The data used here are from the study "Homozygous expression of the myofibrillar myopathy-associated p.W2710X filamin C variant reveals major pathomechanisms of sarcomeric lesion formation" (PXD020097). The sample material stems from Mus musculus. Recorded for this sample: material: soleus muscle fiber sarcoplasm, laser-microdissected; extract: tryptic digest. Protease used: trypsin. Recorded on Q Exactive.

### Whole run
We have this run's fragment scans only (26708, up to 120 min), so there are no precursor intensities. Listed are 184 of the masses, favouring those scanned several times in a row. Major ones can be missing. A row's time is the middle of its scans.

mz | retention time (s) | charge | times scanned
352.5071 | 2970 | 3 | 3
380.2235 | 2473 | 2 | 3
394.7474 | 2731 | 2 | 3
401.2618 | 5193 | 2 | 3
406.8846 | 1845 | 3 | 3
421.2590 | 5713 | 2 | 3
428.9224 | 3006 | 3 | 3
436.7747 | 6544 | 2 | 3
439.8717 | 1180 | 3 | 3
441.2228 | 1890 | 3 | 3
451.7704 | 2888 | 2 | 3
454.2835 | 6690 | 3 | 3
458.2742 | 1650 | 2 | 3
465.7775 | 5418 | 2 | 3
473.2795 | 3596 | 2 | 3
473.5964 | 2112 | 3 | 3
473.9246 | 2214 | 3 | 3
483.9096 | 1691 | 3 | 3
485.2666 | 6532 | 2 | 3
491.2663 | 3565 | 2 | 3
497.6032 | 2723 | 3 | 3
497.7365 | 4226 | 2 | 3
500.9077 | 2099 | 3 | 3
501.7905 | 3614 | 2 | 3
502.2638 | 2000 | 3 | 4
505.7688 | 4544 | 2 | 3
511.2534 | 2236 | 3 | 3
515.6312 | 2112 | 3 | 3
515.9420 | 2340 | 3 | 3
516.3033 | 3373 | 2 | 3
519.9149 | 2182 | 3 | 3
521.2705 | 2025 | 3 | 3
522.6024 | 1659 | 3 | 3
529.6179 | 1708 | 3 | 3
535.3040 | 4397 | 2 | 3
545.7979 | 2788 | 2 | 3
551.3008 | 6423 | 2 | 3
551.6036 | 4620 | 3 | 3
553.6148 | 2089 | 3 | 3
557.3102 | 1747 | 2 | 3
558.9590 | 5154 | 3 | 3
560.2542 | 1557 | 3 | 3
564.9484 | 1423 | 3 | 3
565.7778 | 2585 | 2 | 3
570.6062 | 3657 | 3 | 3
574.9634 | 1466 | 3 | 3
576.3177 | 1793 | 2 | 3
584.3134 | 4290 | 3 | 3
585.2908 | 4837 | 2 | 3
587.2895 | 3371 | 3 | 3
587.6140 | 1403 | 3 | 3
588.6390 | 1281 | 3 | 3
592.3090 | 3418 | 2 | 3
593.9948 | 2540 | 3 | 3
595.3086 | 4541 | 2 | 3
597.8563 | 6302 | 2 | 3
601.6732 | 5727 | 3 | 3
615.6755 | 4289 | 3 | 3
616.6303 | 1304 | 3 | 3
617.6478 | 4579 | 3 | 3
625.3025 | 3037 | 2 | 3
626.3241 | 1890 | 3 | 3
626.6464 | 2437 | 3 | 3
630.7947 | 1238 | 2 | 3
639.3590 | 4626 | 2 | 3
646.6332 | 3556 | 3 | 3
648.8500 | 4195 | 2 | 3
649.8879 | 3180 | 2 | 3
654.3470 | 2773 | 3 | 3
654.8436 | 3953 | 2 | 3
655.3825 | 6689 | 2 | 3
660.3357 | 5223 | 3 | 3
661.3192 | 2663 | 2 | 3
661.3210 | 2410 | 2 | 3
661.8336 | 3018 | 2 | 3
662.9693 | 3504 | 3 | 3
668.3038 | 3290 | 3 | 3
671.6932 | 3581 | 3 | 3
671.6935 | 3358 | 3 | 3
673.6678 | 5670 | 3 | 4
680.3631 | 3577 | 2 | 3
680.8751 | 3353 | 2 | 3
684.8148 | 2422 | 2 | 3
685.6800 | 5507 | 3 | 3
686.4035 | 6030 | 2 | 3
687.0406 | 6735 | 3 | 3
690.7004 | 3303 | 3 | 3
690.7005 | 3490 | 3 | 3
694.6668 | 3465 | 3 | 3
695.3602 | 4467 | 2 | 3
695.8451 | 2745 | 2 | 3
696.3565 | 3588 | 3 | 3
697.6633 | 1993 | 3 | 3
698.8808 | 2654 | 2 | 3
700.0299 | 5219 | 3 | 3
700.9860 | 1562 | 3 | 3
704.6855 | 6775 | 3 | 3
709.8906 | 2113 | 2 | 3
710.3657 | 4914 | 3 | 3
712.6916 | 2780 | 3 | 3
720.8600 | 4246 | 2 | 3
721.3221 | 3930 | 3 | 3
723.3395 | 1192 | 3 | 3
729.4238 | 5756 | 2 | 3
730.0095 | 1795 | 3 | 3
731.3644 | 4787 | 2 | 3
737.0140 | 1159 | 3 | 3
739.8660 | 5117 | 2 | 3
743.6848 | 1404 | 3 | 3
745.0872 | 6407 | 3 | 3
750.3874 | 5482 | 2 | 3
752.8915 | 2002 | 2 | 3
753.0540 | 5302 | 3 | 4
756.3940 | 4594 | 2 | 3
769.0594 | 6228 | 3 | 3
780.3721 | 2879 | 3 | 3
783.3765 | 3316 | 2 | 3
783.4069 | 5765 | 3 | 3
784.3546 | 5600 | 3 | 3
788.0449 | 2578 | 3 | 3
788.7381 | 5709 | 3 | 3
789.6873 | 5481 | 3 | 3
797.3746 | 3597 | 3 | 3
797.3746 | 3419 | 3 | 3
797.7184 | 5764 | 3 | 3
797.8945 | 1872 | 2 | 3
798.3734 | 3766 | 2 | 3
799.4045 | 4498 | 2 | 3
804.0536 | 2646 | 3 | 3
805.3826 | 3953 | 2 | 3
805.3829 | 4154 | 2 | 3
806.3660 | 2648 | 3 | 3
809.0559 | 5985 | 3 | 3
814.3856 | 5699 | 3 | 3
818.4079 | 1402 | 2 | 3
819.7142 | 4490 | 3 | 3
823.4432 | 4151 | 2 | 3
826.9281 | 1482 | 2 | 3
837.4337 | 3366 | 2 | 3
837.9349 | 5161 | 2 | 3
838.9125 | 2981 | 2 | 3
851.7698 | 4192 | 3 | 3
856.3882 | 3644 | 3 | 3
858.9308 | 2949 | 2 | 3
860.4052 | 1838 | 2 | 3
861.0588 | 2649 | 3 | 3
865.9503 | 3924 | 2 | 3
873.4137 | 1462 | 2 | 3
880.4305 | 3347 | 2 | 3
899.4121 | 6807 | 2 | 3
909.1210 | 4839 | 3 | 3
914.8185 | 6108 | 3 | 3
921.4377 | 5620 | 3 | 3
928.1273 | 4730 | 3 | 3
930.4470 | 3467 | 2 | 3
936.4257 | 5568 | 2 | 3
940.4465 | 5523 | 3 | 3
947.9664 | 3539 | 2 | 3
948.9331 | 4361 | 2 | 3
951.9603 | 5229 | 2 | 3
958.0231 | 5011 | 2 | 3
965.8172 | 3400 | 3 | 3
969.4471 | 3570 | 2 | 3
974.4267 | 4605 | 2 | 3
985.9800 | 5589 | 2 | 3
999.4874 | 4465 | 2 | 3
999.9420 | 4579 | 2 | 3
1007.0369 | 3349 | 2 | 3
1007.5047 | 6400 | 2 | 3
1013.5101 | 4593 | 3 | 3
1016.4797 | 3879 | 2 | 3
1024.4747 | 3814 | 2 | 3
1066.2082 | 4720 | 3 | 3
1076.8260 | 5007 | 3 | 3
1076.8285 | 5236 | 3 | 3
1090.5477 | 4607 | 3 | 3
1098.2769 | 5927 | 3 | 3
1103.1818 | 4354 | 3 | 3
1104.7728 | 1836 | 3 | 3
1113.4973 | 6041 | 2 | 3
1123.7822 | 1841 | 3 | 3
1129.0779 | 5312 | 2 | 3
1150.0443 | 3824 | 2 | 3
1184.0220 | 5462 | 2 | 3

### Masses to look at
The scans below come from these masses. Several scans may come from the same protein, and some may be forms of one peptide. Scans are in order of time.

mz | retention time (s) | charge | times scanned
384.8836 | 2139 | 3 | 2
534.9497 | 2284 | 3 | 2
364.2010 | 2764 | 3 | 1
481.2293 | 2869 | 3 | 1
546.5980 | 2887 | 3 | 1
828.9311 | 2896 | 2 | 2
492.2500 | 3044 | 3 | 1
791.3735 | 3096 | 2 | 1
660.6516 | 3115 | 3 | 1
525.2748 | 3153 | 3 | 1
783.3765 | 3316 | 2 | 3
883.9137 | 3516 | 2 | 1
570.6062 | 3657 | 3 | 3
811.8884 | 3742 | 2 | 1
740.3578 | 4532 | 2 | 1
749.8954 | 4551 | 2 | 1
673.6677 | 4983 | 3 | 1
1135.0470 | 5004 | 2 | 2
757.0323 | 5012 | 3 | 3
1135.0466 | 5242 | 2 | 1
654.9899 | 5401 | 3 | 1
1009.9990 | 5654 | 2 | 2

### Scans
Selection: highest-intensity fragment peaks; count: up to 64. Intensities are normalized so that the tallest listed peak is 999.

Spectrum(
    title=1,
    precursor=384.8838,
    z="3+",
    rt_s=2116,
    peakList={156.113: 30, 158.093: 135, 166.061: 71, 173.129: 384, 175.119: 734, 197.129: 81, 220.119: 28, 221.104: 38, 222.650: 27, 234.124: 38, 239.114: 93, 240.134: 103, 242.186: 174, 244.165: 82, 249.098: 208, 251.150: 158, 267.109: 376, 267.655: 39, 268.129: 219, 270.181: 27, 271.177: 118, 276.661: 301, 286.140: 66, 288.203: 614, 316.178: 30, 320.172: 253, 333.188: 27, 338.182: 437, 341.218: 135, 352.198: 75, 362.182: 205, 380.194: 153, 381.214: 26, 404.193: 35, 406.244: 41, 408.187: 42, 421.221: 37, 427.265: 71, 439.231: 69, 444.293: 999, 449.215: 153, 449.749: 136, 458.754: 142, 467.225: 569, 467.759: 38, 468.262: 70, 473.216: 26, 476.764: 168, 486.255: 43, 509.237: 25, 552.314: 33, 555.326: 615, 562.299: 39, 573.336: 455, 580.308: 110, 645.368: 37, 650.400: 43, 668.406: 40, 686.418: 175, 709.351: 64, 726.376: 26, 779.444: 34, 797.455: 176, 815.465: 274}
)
Fragment matches: y1 (175.119), y2 (288.203), y3 (444.293), y3^2 (222.650), y4 (573.336), y5 (686.418), y6 (815.465), y7^2 (476.764), b3 (338.182), b4 (467.225), b5 (580.308), b6 (709.351), y1-17 (158.093), y2-17 (271.177), y3-17 (427.265), y4-18 (555.326), y5-18 (668.406), y6-18 (797.455), y7-18^2 (467.759), b3-18 (320.172), b4-18 (449.215), b5-18 (562.299), a2 (173.129), a4 (439.231), a5 (552.314), internal-HE-28 (239.114), internal-K[Formyl]I-28 (242.186), internal-HE-18 (249.098), internal-IH (251.150), internal-HE (267.109), internal-EK[Formyl]-18 (268.129), internal-K[Formyl]I (270.181), internal-EK[Formyl] (286.140), internal-IHE-18 (362.182), internal-IHE (380.194), internal-HELE (509.237)
Ranking:
- SIHELEK[Formyl]IR (0.90)
Protein: Myosin-7 (Myh7, Q91Z83)

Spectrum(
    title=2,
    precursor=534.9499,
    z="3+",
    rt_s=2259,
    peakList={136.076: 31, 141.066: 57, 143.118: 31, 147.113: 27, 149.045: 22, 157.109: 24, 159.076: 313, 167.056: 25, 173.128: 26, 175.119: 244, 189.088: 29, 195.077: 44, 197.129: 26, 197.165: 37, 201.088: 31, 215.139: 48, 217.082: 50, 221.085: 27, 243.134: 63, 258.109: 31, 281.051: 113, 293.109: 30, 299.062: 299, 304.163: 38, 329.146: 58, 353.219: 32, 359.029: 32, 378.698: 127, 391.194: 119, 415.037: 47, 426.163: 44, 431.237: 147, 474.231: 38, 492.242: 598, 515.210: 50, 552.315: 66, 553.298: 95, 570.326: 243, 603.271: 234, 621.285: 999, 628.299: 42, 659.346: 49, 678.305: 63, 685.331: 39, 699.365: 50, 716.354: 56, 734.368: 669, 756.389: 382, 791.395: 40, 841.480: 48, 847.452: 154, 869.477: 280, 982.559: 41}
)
Fragment matches: y1 (175.119), y2 (304.163), y3 (391.194), y4 (492.242), y5 (621.285), y6 (734.368), y7 (847.452), b5 (570.326), b6 (756.389), b6^2 (378.698), b7 (869.477), b8 (982.559), y1-18 (157.109), y4-18 (474.231), y5-18 (603.271), y6-18 (716.354), b5-18 (552.315), b5-17 (553.298), a7 (841.480), internal-TS (189.088), internal-AE (201.088), internal-IE-28 (215.139), internal-SE (217.082), internal-IE (243.134), internal-EQ (258.109), internal-AEQ (329.146), internal-AEQE[Carbamidomethyl] (515.210)
Ranking:
- KLAEQE[Carbamidomethyl]LIETSER (0.70)
Protein: Myosin-7 (Myh7, Q91Z83) (or a close relative), if the peptide is right

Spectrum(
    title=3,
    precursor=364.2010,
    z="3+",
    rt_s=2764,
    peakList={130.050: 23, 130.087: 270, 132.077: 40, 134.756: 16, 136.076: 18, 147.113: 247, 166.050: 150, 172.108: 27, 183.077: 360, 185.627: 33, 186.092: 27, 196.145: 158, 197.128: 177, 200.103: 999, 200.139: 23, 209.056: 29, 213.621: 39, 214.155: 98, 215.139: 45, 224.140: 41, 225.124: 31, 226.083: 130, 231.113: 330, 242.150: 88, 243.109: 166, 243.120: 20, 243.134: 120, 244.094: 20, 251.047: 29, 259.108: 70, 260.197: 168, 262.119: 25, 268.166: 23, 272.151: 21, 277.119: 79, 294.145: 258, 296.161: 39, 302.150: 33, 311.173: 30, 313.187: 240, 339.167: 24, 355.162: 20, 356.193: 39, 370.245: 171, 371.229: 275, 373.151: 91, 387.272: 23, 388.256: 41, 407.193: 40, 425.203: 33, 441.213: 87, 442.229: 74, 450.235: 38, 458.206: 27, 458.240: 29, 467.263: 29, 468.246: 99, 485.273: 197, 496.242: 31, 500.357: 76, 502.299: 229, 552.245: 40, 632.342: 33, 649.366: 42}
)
Fragment matches: y1 (147.113), y2 (260.197), y3 (388.256), y4 (502.299), y5 (649.366), b2 (200.103), b3 (313.187), b4 (442.229), y1-17 (130.087), y3-18 (370.245), y3-17 (371.229), y4-17 (485.273), y5-17 (632.342), b2-17 (183.077), b3-17 (296.161), b4-17 (425.203), a2 (172.108), internal-QL-28 (214.155), internal-LE-28 (215.139), internal-LE-18 (225.124), internal-QL (242.150), internal-NQ (243.109), internal-LE (243.134), internal-EF-18 (259.108), internal-FN (262.119), internal-EF (277.119), internal-NQI (356.193)
Ranking:
- AQLEFNQIK (0.99)
Protein: Myosin-7 (Myh7, Q91Z83) (or a close relative)

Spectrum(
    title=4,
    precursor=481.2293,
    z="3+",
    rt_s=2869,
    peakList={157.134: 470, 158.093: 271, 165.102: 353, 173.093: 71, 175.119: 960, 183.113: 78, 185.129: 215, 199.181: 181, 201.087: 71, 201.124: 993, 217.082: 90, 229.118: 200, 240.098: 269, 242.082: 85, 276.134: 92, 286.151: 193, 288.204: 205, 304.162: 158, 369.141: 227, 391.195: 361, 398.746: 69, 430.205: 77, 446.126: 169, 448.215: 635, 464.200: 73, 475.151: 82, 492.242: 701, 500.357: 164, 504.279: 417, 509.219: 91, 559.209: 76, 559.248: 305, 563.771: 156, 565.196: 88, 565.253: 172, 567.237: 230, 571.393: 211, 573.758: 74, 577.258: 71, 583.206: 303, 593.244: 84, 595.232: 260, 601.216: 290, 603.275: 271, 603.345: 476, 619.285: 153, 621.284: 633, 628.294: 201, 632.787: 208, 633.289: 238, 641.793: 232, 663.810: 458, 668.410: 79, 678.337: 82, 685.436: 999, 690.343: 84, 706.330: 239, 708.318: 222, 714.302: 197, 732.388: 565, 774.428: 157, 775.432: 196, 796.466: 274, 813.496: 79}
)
Fragment matches: y1 (175.119), y2 (304.162), y3 (391.195), y4 (492.242), y5 (621.284), b2 (185.129), b5 (595.232), b6 (708.318), y1-17 (158.093), y2-18 (286.151), y5-18 (603.275), a2 (157.134), a5 (567.237)
Ranking:
- LAEQELIETSER with an aluminium ion in place of three protons (+23.958 Da); the site is not settled (0.90)
Protein: Myosin-7 (Myh7, Q91Z83) (or a close relative)

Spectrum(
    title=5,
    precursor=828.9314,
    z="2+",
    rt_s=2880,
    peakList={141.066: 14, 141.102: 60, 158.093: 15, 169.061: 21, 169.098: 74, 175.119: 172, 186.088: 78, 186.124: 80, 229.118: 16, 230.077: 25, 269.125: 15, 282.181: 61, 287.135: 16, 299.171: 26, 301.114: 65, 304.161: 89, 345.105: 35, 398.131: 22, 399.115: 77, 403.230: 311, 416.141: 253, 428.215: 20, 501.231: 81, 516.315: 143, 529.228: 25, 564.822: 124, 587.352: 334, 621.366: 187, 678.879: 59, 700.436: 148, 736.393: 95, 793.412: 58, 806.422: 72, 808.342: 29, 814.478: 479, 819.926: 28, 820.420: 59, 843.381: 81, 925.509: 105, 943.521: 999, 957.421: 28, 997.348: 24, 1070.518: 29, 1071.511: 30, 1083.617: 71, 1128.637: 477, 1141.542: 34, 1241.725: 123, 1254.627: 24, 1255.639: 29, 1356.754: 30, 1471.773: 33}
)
Fragment matches: y1 (175.119), y2 (304.161), y3 (403.230), y4 (516.315), y5 (587.352), y6 (700.436), y7 (814.478), y8 (943.521), y9 (1128.637), y9^2 (564.822), y10 (1241.725), y10^2 (621.366), y11 (1356.754), y11^2 (678.879), y12 (1471.773), y12^2 (736.393), y13^2 (793.412), b2 (186.088), b3 (301.114), b4 (416.141), b5 (529.228), b7 (843.381), b8 (957.421), b9 (1070.518), b10 (1141.542), b11 (1254.627), y2-17 (287.135), y8-18 (925.509), b2-17 (169.061), b4-18 (398.131), b4-17 (399.115), a2 (158.093), a5 (501.231), precursor-18^2 (819.926), precursor-17^2 (820.420), internal-DL (229.118), internal-ND (230.077), internal-NIA (299.171), internal-NDD (345.105), internal-ENIA (428.215), b11 13C (1255.639)
Ranking:
- ANDDLK[Carbamidomethyl]ENIAIVER (0.90)
Protein: Myosin-7 (Myh7, Q91Z83) (or a close relative)

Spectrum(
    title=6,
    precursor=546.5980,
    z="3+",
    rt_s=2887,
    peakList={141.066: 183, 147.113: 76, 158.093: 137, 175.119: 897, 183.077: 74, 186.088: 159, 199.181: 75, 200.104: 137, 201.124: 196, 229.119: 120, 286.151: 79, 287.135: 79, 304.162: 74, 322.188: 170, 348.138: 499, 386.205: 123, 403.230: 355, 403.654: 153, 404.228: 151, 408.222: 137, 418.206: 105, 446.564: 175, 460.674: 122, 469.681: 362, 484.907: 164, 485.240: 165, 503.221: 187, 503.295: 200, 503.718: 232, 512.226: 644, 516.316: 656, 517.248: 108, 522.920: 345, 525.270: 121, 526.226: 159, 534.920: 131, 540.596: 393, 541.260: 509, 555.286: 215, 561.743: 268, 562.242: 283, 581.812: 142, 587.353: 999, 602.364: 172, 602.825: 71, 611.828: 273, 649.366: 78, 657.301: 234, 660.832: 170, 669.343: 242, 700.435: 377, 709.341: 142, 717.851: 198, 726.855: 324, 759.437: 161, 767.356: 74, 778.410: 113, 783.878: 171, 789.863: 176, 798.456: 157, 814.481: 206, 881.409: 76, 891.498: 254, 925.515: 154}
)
Relative to scan 5, this peptide measures about 19.08 Da lighter. Shared peaks include that scan's b2, y1, y2, y3, y4, y5, y6 and y7. Moved by the same mass, divided by the ion's charge: that scan's y9^2 to 555.286, y10^2 to 611.828, y11^2 to 669.343, y12^2 to 726.855, y13^2 to 783.878.
Fragment matches: y1 (175.119), y2 (304.162), y3 (403.230), y4 (516.316), y5 (587.353), y6 (700.435), y7 (814.481), y9^2 (555.286), y10^2 (611.828), y11^2 (669.343), y11^3 (446.564), y12^2 (726.855), y12^3 (484.907), y13^2 (783.878), y13^3 (522.920), b2 (186.088), b8^2 (469.681), b9^2 (526.226), b10^2 (561.743), y2-18 (286.151), y2-17 (287.135), y3-17 (386.205), y10-18^2 (602.825), y11-17^2 (660.832), y12-18^2 (717.851), b7-18^2 (403.654), b8-18^2 (460.674), a2 (158.093), precursor-18^3 (540.596), internal-DL-28 (201.124), internal-DL (229.119), y12^3 13C (485.240), b10^2 13C (562.242)
Ranking:
- ANDDLKENIAIVER plus a calcium ion in place of two protons (+37.947 Da), site not determined (0.90)
Protein: Myosin-7 (Myh7, Q91Z83) (or a close relative)

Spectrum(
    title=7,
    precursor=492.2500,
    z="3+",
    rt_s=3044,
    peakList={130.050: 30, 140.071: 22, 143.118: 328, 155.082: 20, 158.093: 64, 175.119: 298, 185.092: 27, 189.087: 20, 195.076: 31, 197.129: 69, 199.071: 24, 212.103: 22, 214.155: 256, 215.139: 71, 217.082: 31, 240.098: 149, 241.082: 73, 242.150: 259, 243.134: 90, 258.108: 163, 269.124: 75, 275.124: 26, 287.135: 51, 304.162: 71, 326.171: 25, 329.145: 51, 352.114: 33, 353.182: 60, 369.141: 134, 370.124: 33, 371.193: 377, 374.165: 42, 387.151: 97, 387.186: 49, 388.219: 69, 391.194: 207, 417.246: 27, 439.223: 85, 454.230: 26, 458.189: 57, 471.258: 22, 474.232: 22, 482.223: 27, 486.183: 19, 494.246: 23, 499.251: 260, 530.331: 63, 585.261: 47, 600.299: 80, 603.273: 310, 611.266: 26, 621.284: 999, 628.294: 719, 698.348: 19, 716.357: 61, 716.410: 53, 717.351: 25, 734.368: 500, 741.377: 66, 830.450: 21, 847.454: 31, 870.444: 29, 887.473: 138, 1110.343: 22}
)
Compared with scan 4, the neutral mass is about 33.06 Da heavier. Recurring here: scan 4's y1, y2, y3 and y5. Shifted by that mass: scan 4's b5 to 628.294, b6 to 741.377.
Fragment matches: y1 (175.119), y2 (304.162), y3 (391.194), y5 (621.284), y6 (734.368), y7 (847.454), b2 (242.150), b3 (371.193), b4 (499.251), b5 (628.294), b6 (741.377), y1-17 (158.093), y2-17 (287.135), y3-17 (374.165), y4-18 (474.232), y5-18 (603.273), y6-18 (716.357), b3-18 (353.182), b4-17 (482.223), b5-17 (611.266), a1 (143.118), a2 (214.155), a4 (471.258), a5 (600.299), internal-TS (189.087), internal-SE-18 (199.071), internal-EL-28 (215.139), internal-SE (217.082), internal-EQ-18 (240.098), internal-EL (243.134), internal-EQ (258.108), internal-AEQ (329.145), internal-EQE-18 (369.141), internal-EQE (387.151), internal-AEQE (458.189)
Ranking:
- [Carbamidomethyl]-LAEQELIETSER (0.75)
Protein: Myosin-7 (Myh7, Q91Z83) (or a close relative), if the peptide is right

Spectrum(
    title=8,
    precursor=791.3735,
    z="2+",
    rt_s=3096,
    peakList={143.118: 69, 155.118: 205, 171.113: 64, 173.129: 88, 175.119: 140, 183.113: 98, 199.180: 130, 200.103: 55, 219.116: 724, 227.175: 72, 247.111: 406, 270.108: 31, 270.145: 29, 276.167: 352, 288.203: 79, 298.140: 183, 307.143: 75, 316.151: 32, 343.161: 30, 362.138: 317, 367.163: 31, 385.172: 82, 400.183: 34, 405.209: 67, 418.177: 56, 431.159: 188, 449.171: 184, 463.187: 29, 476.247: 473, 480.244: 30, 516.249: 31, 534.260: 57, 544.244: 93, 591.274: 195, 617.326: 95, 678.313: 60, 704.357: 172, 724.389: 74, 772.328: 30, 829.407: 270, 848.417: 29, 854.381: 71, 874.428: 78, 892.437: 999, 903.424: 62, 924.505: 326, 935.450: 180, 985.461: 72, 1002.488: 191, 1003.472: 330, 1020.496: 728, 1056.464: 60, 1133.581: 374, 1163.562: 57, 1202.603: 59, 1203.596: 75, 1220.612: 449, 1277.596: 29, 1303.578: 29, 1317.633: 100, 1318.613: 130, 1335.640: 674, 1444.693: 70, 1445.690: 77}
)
Fragment matches: y1 (175.119), y2 (276.167), y3 (405.209), y4 (476.247), y5 (591.274), y6 (704.357), y8 (892.437), y9 (1020.496), y10 (1133.581), y11 (1220.612), y12 (1335.640), b2 (247.111), b3 (362.138), b4 (449.171), y8-18 (874.428), y9-18 (1002.488), y9-17 (1003.472), y11-18 (1202.603), y11-17 (1203.596), y12-18 (1317.633), y12-17 (1318.613), b2-64 (183.113), b3-64 (298.140), b4-64 (385.172), b4-18 (431.159), b5-18 (544.244), a2 (219.116), internal-DSL (316.151)
Ranking:
- M[Oxidation]VDSLQTSLDAETR (0.99)
Protein: Myosin-7 (Myh7, Q91Z83) (or a close relative)

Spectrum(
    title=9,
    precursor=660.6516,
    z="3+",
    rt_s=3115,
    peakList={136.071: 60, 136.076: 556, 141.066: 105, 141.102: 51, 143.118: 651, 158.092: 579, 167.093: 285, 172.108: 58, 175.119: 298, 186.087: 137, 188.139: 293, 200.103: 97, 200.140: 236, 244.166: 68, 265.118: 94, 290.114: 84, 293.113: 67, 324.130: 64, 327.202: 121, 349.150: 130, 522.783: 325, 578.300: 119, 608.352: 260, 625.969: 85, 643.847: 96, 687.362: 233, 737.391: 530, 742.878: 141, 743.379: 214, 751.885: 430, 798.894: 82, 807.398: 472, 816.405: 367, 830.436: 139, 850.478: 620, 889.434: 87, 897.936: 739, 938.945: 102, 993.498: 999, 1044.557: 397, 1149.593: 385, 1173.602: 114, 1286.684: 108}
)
Fragment matches: y1 (175.119), y7 (1044.557), y7^2 (522.783), y8 (1173.602), y9 (1286.684), y9^2 (643.847), y10^2 (687.362), y11^2 (751.885), y12^2 (816.405), y13^2 (897.936), b2 (186.087), b3 (349.150), y8-18^2 (578.300), y11-18^2 (742.878), y11-17^2 (743.379), y12-18^2 (807.398), y13-17^2 (889.434), a2 (158.092), internal-YE-28 (265.118), internal-YE (293.113), immonium Y (136.076)
Ranking:
- NAYEESLEHLETFK[Glutaryl]R (0.60)
Protein: Myosin-7 (Myh7, Q91Z83) (or a close relative), if the peptide is right

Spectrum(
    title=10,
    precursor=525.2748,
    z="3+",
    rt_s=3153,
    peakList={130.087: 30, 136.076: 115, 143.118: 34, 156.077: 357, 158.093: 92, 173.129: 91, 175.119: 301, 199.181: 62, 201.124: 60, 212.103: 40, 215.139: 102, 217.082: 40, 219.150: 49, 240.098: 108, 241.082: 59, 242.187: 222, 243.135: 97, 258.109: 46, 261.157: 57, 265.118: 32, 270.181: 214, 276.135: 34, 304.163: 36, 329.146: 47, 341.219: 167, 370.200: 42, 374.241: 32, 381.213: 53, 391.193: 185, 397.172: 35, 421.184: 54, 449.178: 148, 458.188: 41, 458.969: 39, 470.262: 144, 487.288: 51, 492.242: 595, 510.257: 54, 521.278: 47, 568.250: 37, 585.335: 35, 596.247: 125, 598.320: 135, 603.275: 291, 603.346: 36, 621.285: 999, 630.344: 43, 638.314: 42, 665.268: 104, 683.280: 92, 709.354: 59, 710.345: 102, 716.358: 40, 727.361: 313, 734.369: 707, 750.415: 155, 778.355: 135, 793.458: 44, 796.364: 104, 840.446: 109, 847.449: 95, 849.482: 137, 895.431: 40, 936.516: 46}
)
Compared with scan 4, the neutral mass is about 132.14 Da heavier. Shared peaks include that scan's y1, y2, y3, y4 and y5. Shifted by that mass: scan 4's b5 to 727.361 (b6 here), b6 to 840.446 (b7 here).
Fragment matches: y1 (175.119), y2 (304.163), y3 (391.193), y4 (492.242), y5 (621.285), y6 (734.369), y7 (847.449), b2 (270.181), b3 (341.219), b4 (470.262), b5 (598.320), b6 (727.361), b7 (840.446), y1-17 (158.093), y5-18 (603.275), y6-18 (716.358), a2 (242.187), internal-EL-28 (215.139), internal-SE (217.082), internal-EQ-18 (240.098), internal-EL (243.135), internal-EQ (258.109), internal-AEQ (329.146), internal-AEQE (458.188)
Ranking:
- K[Formyl]LAEQELIETSER (0.85)
- [Formyl]-KLAEQELIETSER (0.05)
Localization is not certain.
Protein: Myosin-7 (Myh7, Q91Z83) (or a close relative)

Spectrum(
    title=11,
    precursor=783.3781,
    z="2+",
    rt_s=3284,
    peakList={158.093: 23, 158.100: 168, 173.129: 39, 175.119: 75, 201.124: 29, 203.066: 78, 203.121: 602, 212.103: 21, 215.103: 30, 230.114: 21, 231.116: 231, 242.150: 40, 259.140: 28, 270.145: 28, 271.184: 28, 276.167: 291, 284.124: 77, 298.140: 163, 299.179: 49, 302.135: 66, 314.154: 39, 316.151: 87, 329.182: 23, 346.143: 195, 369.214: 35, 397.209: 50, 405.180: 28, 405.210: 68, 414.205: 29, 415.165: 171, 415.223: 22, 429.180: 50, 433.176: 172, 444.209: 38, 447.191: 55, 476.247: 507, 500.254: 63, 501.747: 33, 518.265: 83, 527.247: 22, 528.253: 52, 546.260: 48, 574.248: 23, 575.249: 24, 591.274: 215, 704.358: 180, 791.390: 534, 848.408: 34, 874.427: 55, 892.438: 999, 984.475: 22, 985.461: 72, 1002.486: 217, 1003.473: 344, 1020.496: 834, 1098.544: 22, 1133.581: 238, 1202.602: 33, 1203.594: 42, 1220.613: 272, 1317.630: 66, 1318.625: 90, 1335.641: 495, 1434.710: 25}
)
Relative to scan 8, this peptide measures about 15.99 Da lighter. Recurring here: that scan's y4, y5, y6, y8, y9, y10, y11 and y12. Shifted by that mass: that scan's b2 to 231.116, b3 to 346.143, b4 to 433.176.
Fragment matches: y1 (175.119), y2 (276.167), y3 (405.210), y4 (476.247), y5 (591.274), y6 (704.358), y7 (791.390), y8 (892.438), y9 (1020.496), y10 (1133.581), y11 (1220.613), y12 (1335.641), y13 (1434.710), b2 (231.116), b3 (346.143), b4 (433.176), b5 (546.260), y1-17 (158.093), y2-17 (259.140), y5-17 (574.248), y8-18 (874.427), y9-18 (1002.486), y9-17 (1003.473), y9-18^2 (501.747), y11-18 (1202.602), y11-17 (1203.594), y12-18 (1317.630), y12-17 (1318.625), b4-18 (415.165), b5-18 (528.253), a2 (203.121), a4 (405.180), a5 (518.265), internal-SL-28 (173.129), internal-SL (201.124), internal-DS (203.066), internal-QT-18 (212.103), internal-VD (215.103), internal-QT (230.114), internal-LQ (242.150), internal-VDS-18 (284.124), internal-DSL-18 (298.140), internal-VDS (302.135), internal-DSL (316.151), internal-SLQ (329.182), internal-DSLQ (444.209)
Ranking:
- MVDSLQTSLDAETR (0.99)
Protein: Myosin-7 (Myh7, Q91Z83) (or a close relative)

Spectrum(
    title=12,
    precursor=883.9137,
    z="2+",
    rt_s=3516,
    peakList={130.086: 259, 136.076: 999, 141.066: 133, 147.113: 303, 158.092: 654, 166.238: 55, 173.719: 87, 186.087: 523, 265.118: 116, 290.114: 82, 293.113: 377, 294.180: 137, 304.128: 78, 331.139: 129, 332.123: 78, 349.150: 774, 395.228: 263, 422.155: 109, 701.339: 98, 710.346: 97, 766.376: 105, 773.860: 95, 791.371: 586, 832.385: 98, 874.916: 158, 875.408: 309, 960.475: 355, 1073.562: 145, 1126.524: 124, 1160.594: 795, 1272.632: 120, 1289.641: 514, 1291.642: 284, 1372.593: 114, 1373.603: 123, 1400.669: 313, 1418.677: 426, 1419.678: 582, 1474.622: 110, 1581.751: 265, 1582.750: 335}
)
Fragment matches: y1 (147.113), y2 (294.180), y3 (395.228), y7 (960.475), y8 (1073.562), y9 (1160.594), y10 (1289.641), y11 (1418.677), y12 (1581.751), y12^2 (791.371), b2 (186.087), b3 (349.150), b11 (1372.593), y1-17 (130.086), y11-18 (1400.669), b3-18 (331.139), b3-17 (332.123), a2 (158.092), precursor-18^2 (874.916), precursor-17^2 (875.408), internal-YE-28 (265.118), internal-YE (293.113), internal-YEE (422.155), immonium Y (136.076), b11 13C (1373.603), y11 13C (1419.678), y12 13C (1582.750)
Ranking:
- NAYEESLEH[Carbamidomethyl]LETFK (0.50)
- NAYEESLEHLE[Carbamidomethyl]TFK (0.10)
- NAYEESLE[Carbamidomethyl]HLETFK (0.10)
Localization is not certain.
Protein: Myosin-7 (Myh7, Q91Z83) (or a close relative), if the peptide is right

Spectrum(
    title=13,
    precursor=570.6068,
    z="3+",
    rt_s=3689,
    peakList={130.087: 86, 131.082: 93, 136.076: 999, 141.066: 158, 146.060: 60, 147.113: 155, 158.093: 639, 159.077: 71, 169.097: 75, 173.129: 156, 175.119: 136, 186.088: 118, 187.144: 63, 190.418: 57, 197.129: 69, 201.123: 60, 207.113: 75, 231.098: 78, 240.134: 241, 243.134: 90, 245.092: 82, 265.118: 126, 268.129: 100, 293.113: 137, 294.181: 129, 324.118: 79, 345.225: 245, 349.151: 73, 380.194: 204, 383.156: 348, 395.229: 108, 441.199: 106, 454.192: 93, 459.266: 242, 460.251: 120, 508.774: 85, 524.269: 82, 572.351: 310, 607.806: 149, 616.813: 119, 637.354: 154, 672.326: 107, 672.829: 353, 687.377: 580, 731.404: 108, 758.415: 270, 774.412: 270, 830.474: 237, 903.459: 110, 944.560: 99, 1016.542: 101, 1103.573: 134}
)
Fragment matches: y1 (147.113), y2 (294.181), y3 (395.229), y4 (524.269), y5 (637.354), y6 (774.412), y7 (903.459), y8 (1016.542), y8^2 (508.774), y9 (1103.573), y10^2 (616.813), b2 (186.088), b3 (349.151), y1-17 (130.087), y10-18^2 (607.806), y11-18^2 (672.326), a2 (158.093), internal-SL-28 (173.129), internal-SL (201.123), internal-ET (231.098), internal-LE (243.134), internal-YE-28 (265.118), internal-YE (293.113), internal-LEH (380.194), immonium Y (136.076)
Ranking:
- NAYEESLEHLETFK (0.99)
Protein: Myosin-7 (Myh7, Q91Z83) (or a close relative)

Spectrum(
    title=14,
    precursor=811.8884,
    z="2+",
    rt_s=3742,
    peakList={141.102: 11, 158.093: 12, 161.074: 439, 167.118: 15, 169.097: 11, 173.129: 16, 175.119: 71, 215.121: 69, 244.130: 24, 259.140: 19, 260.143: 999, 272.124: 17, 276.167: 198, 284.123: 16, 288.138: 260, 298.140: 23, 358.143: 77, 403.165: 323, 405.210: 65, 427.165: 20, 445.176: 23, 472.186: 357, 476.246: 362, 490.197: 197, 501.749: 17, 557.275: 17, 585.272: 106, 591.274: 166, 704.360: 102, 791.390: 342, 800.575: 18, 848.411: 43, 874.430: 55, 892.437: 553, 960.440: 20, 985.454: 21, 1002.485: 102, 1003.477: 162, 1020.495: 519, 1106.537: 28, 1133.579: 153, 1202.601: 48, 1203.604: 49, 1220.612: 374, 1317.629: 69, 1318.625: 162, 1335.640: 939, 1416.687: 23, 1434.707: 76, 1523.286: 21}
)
Against scan 11, the neutral mass is about 57.02 Da heavier. Recurring here: that scan's y6, y7, y8, y9, y10, y11, y12 and y13. Moved by the same mass: scan 11's b2 to 288.138, b3 to 403.165, b4 to 490.197.
Fragment matches: y1 (175.119), y2 (276.167), y3 (405.210), y4 (476.246), y5 (591.274), y6 (704.360), y7 (791.390), y8 (892.437), y9 (1020.495), y10 (1133.579), y11 (1220.612), y12 (1335.640), y13 (1434.707), b2 (288.138), b3 (403.165), b4 (490.197), y1-17 (158.093), y2-17 (259.140), y8-18 (874.430), y9-18 (1002.485), y9-17 (1003.477), y9-18^2 (501.749), y11-18 (1202.601), y12-18 (1317.629), y13-18 (1416.687), b4-18 (472.186), b5-18 (585.272), a1 (161.074), a2 (260.143), y11-18 13C (1203.604)
Ranking:
- [Carbamidomethyl]-MVDSLQTSLDAETR (0.85)
- M[Carbamidomethyl]VDSLQTSLDAETR (0.05)
Localization is not certain.
Protein: Myosin-7 (Myh7, Q91Z83) (or a close relative)

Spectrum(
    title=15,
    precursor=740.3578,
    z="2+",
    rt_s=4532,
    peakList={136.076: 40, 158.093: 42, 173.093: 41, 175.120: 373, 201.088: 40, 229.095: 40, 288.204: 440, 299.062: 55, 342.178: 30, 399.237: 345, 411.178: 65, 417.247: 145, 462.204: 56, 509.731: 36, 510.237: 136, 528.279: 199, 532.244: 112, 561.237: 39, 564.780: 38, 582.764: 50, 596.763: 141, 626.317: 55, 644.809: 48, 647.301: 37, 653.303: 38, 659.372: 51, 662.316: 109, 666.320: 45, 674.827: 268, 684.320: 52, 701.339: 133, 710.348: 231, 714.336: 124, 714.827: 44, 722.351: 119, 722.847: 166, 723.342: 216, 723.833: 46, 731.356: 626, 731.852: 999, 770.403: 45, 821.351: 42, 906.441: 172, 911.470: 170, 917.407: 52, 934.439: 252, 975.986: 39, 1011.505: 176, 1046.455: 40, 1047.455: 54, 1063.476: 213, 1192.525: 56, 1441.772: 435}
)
Fragment matches: y1 (175.120), y2 (288.204), y3 (417.247), y5 (659.372), y10^2 (626.317), b2 (229.095), b3 (342.178), b7 (821.351), b8 (934.439), b9 (1063.476), b10 (1192.525), y1-17 (158.093), y3-18 (399.237), y4-18 (528.279), y11-17^2 (674.827), b8-17 (917.407), b9-17 (1046.455), a8 (906.441), precursor-18^2 (731.356), precursor-17^2 (731.852)
Ranking:
- NNLLQAELEELR with a calcium ion in place of two protons (+37.947 Da) (unlocalised) (0.90)
Protein: Myosin-7 (Myh7, Q91Z83) (or a close relative)

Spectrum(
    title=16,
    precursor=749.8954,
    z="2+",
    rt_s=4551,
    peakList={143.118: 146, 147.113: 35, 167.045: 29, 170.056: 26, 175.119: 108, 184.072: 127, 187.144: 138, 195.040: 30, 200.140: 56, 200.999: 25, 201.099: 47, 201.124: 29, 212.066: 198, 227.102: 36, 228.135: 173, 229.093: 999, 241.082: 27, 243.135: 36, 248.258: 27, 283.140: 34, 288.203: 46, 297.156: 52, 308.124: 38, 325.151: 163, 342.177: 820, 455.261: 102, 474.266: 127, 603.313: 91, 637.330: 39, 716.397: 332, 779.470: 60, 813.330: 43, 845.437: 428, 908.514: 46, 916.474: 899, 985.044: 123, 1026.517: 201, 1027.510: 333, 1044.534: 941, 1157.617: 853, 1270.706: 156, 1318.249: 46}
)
Compared with scan 15, the neutral mass is about 19.08 Da heavier. The peaks in common include that scan's b2, b3, y1 and y2.
Fragment matches: y1 (175.119), y2 (288.203), y3 (474.266), y4 (603.313), y5 (716.397), y6 (845.437), y7 (916.474), y8 (1044.534), y9 (1157.617), y10 (1270.706), b2 (229.093), b3 (342.177), b4 (455.261), y8-18 (1026.517), y8-17 (1027.510), b2-17 (212.066), b3-17 (325.151), b6-17 (637.330), a2 (201.099), internal-NL-28 (200.140), internal-NL (228.135), internal-EL (243.135)
Ranking:
- NNLLQAELEE[Carbamidomethyl]LR (0.75)
Protein: Myosin-7 (Myh7, Q91Z83) (or a close relative), if the peptide is right

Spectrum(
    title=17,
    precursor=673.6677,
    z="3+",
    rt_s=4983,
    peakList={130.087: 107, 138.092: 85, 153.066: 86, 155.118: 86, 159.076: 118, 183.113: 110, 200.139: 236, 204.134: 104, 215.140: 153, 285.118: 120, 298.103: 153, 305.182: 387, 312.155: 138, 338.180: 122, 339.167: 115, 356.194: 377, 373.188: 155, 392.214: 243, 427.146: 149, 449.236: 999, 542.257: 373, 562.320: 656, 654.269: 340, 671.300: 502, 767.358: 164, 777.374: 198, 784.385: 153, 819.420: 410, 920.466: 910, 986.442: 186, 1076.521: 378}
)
Fragment matches: y2 (204.134), y3 (305.182), y4 (392.214), y5 (449.236), y6 (562.320), y8 (819.420), y9 (920.466), b3 (356.194), b4 (542.257), b5 (671.300), b6 (784.385), b8 (986.442), y1-17 (130.087), b3-18 (338.180), b3-17 (339.167), b5-17 (654.269), b6-17 (767.358), a2 (200.139), internal-TG (159.076), internal-LT (215.140)
Ranking:
- NLQE[Carbamidomethyl]EISDLTEQLGSTGK (0.60)
- [Carbamidomethyl]-NLQEEISDLTEQLGSTGK (0.10)
- NLQEE[Carbamidomethyl]ISDLTEQLGSTGK (0.05)
Localization is not certain.
Protein: Myosin-7 (Myh7, Q91Z83), if the peptide is right

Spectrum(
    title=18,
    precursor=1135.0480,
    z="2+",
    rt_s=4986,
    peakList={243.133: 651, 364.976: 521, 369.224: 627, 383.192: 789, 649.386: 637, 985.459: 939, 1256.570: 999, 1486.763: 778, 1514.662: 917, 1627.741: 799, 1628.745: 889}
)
Fragment matches: y8 (985.459), y11 (1256.570), y13 (1514.662), y14 (1627.741), b2 (243.133), y14 13C (1628.745)
Ranking:
- LELQSALEEAEASLEH[Carbamidomethyl]EEGK (0.25)
- LELQSALEEAEASLEHE[Carbamidomethyl]EGK (0.05)
- LELQSALEEAEASLEHEE[Carbamidomethyl]GK (0.05)
Localization is not certain.
Protein: Myosin-7 (Myh7, Q91Z83) (or a close relative), if the peptide is right

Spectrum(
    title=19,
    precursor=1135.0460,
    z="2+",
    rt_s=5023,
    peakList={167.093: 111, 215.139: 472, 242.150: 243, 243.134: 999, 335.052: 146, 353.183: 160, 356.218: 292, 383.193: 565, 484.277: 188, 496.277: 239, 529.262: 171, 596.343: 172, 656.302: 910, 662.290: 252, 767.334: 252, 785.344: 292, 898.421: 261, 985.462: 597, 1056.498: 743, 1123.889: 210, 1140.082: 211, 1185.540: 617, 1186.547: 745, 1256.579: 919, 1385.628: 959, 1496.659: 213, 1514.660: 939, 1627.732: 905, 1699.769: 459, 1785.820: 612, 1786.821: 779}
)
Fragment matches: y5 (656.302), y6 (785.344), y7 (898.421), y8 (985.462), y9 (1056.498), y10 (1185.540), y11 (1256.579), y12 (1385.628), y13 (1514.660), y14 (1627.732), y16 (1785.820), b2 (243.134), b3 (356.218), b4 (484.277), y6-18 (767.334), y13-18 (1496.659), a2 (215.139), internal-LQ (242.150), y10 13C (1186.547), y16 13C (1786.821)
Ranking:
- LELQSALEEAEASLEH[Carbamidomethyl]EEGK (0.50)
- LELQSALEEAEASLEHE[Carbamidomethyl]EGK (0.10)
- LELQSALEEAEASLEHEE[Carbamidomethyl]GK (0.10)
Localization is not certain.
Protein: Myosin-7 (Myh7, Q91Z83) (or a close relative), if the peptide is right

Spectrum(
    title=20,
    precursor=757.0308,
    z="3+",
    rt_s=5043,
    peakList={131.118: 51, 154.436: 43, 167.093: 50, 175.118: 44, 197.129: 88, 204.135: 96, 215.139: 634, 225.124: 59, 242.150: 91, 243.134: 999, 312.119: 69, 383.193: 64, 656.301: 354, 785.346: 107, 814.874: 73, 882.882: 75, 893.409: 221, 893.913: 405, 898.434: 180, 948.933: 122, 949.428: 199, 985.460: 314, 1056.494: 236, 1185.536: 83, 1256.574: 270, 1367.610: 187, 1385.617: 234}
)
Fragment matches: y2 (204.135), y3^2 (167.093), y5 (656.301), y6 (785.346), y7 (898.434), y8 (985.460), y9 (1056.494), y10 (1185.536), y11 (1256.574), y12 (1385.617), y16^2 (893.409), b2 (243.134), y12-18 (1367.610), y17-17^2 (948.933), b2-18 (225.124), a2 (215.139), internal-LQ (242.150), y16^2 13C (893.913), y17-17^2 13C (949.428)
Ranking:
- LELQSALEEAEASLEH[Carbamidomethyl]EEGK (0.50)
- LELQSALEEAEASLEHE[Carbamidomethyl]EGK (0.10)
- LELQSALEEAEASLEHEE[Carbamidomethyl]GK (0.10)
Localization is not certain.
Protein: Myosin-7 (Myh7, Q91Z83) (or a close relative), if the peptide is right

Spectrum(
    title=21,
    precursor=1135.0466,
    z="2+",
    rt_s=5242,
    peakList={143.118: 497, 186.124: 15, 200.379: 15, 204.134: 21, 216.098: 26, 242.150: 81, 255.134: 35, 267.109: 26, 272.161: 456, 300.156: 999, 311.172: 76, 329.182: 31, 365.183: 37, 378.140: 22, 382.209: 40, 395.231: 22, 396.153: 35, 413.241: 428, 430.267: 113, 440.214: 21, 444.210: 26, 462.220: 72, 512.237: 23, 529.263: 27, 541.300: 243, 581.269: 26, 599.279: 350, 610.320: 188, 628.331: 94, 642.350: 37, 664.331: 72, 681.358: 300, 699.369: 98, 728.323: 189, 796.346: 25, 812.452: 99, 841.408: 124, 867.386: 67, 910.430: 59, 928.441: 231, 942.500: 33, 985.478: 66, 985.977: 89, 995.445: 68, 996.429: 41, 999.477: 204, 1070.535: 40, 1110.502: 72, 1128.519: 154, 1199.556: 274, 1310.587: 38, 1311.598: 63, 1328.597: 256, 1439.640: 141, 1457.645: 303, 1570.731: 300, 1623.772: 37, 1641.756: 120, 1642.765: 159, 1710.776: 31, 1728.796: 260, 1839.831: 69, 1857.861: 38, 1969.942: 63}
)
Fragment matches: y2 (204.134), y4 (462.220), y5 (599.279), y6 (728.323), y7 (841.408), y8 (928.441), y9 (999.477), y10 (1128.519), y11 (1199.556), y12 (1328.597), y13 (1457.645), y14 (1570.731), y15 (1641.756), y16 (1728.796), y18 (1969.942), y18^2 (985.478), b2 (300.156), b3 (413.241), b4 (541.300), b5 (628.331), b6 (699.369), b7 (812.452), b9 (1070.535), y2-18 (186.124), y4-18 (444.210), y5-18 (581.269), y8-18 (910.430), y10-18 (1110.502), y12-18 (1310.587), y13-18 (1439.640), y16-18 (1710.776), y17-17 (1839.831), b3-18 (395.231), b5-18 (610.320), b6-18 (681.358), a1 (143.118), a2 (272.161), internal-QS (216.098), internal-LQ (242.150), internal-EH (267.109), internal-LQS-18 (311.172), internal-LQS (329.182), internal-EHE-18 (378.140), internal-EHE (396.153), y18^2 13C (985.977), y15 13C (1642.765)
Ranking:
- [Carbamidomethyl]-LELQSALEEAEASLEHEEGK (0.70)
Protein: Myosin-7 (Myh7, Q91Z83) (or a close relative), if the peptide is right

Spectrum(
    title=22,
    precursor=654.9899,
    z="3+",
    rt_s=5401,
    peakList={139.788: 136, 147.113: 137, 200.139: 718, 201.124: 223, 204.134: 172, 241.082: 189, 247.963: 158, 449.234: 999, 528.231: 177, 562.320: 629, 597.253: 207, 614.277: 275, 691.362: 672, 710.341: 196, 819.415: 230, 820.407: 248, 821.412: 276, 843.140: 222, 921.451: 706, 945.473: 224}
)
Fragment matches: y1 (147.113), y2 (204.134), y5 (449.234), y6 (562.320), y7 (691.362), y8 (820.407), y9 (921.451), b5 (614.277), b5-17 (597.253), b6-17 (710.341), a2 (200.139), internal-IS (201.124)
Ranking:
- NLQEEISDLTEQ[Deamidated]LGSTGK (0.90)
Protein: Myosin-7 (Myh7, Q91Z83)

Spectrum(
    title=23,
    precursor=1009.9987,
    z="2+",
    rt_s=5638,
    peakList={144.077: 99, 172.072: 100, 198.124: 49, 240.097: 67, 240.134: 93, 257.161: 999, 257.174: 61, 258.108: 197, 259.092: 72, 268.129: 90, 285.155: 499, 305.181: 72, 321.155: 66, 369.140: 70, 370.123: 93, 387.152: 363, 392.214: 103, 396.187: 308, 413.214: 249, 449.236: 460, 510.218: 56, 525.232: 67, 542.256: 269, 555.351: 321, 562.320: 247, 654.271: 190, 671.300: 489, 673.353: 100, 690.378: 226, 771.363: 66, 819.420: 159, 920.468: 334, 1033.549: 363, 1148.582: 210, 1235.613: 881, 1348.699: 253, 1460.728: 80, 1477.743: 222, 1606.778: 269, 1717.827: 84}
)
Fragment matches: y3 (305.181), y4 (392.214), y5 (449.236), y6 (562.320), y7 (690.378), y8 (819.420), y9 (920.468), y10 (1033.549), y11 (1148.582), y12 (1235.613), y13 (1348.699), y14 (1477.743), y15 (1606.778), b1 (172.072), b2 (285.155), b3 (413.214), b4 (542.256), b5 (671.300), y7-17 (673.353), y16-17 (1717.827), b2-17 (268.129), b3-17 (396.187), b4-17 (525.232), b5-17 (654.271), a1 (144.077), a2 (257.161), internal-QE-18 (240.097), internal-QE (258.108), internal-EE (259.092), internal-QEE-18 (369.140), internal-QEE (387.152)
Ranking:
- [Carbamidomethyl]-NLQEEISDLTEQLGSTGK (0.50)
Protein: Myosin-7 (Myh7, Q91Z83), if the peptide is right

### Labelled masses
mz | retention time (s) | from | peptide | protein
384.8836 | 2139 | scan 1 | SIHELEK[Formyl]IR | Myh7
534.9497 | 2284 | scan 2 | KLAEQE[Carbamidomethyl]LIETSER (uncertain) | Myh7 (or a close relative), if the peptide is right
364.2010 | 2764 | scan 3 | AQLEFNQIK | Myh7 (or a close relative)
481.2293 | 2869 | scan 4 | LAEQELIETSER and an aluminium ion in place of three protons (+23.958 Da), position not fixed by the fragments | Myh7 (or a close relative)
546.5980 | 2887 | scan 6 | ANDDLKENIAIVER plus a calcium ion in place of two protons (+37.947 Da), site not determined | Myh7 (or a close relative)
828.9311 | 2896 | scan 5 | ANDDLK[Carbamidomethyl]ENIAIVER | Myh7 (or a close relative)
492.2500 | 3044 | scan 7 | [Carbamidomethyl]-LAEQELIETSER (uncertain) | Myh7 (or a close relative), if the peptide is right
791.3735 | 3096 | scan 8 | M[Oxidation]VDSLQTSLDAETR | Myh7 (or a close relative)
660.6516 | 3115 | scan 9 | NAYEESLEHLETFK[Glutaryl]R (uncertain) | Myh7 (or a close relative), if the peptide is right
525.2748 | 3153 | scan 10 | K[Formyl]LAEQELIETSER (site uncertain) | Myh7 (or a close relative)
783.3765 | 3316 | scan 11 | MVDSLQTSLDAETR | Myh7 (or a close relative)
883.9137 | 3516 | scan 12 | NAYEESLEH[Carbamidomethyl]LETFK (uncertain) | Myh7 (or a close relative), if the peptide is right
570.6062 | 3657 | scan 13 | NAYEESLEHLETFK | Myh7 (or a close relative)
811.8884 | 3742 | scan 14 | [Carbamidomethyl]-MVDSLQTSLDAETR (site uncertain) | Myh7 (or a close relative)
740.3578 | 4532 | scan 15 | NNLLQAELEELR + a calcium ion in place of two protons (+37.947 Da) (site open) | Myh7 (or a close relative)
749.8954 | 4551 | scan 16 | NNLLQAELEE[Carbamidomethyl]LR (uncertain) | Myh7 (or a close relative), if the peptide is right
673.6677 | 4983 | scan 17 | NLQE[Carbamidomethyl]EISDLTEQLGSTGK (uncertain) | Myh7, if the peptide is right
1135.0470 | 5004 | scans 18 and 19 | LELQSALEEAEASLEH[Carbamidomethyl]EEGK (uncertain) | Myh7 (or a close relative), if the peptide is right
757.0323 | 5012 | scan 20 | LELQSALEEAEASLEH[Carbamidomethyl]EEGK (uncertain) | Myh7 (or a close relative), if the peptide is right
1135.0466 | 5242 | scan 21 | [Carbamidomethyl]-LELQSALEEAEASLEHEEGK (uncertain) | Myh7 (or a close relative), if the peptide is right
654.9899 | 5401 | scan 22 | NLQEEISDLTEQ[Deamidated]LGSTGK | Myh7
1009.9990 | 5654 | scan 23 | [Carbamidomethyl]-NLQEEISDLTEQLGSTGK (only a guess) | Myh7, if the peptide is right

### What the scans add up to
- Scans 1, 3, 4, 5, 6, 8, 10, 11, 13, 14, 15 and 22: 9 peptides of Myosin-7 (Myh7, Q91Z83). These scans cover residues 1486-1499, 1504-1530, 1561-1569, 1593-1606, 1663-1676, 1678-1689 and 1700-1712 of its 1935 residues. 7 of the peptides could also come from a close relative. Scans 2, 7, 9, 12, 16, 17, 18, 19, 20, 21 and 23 may belong here too.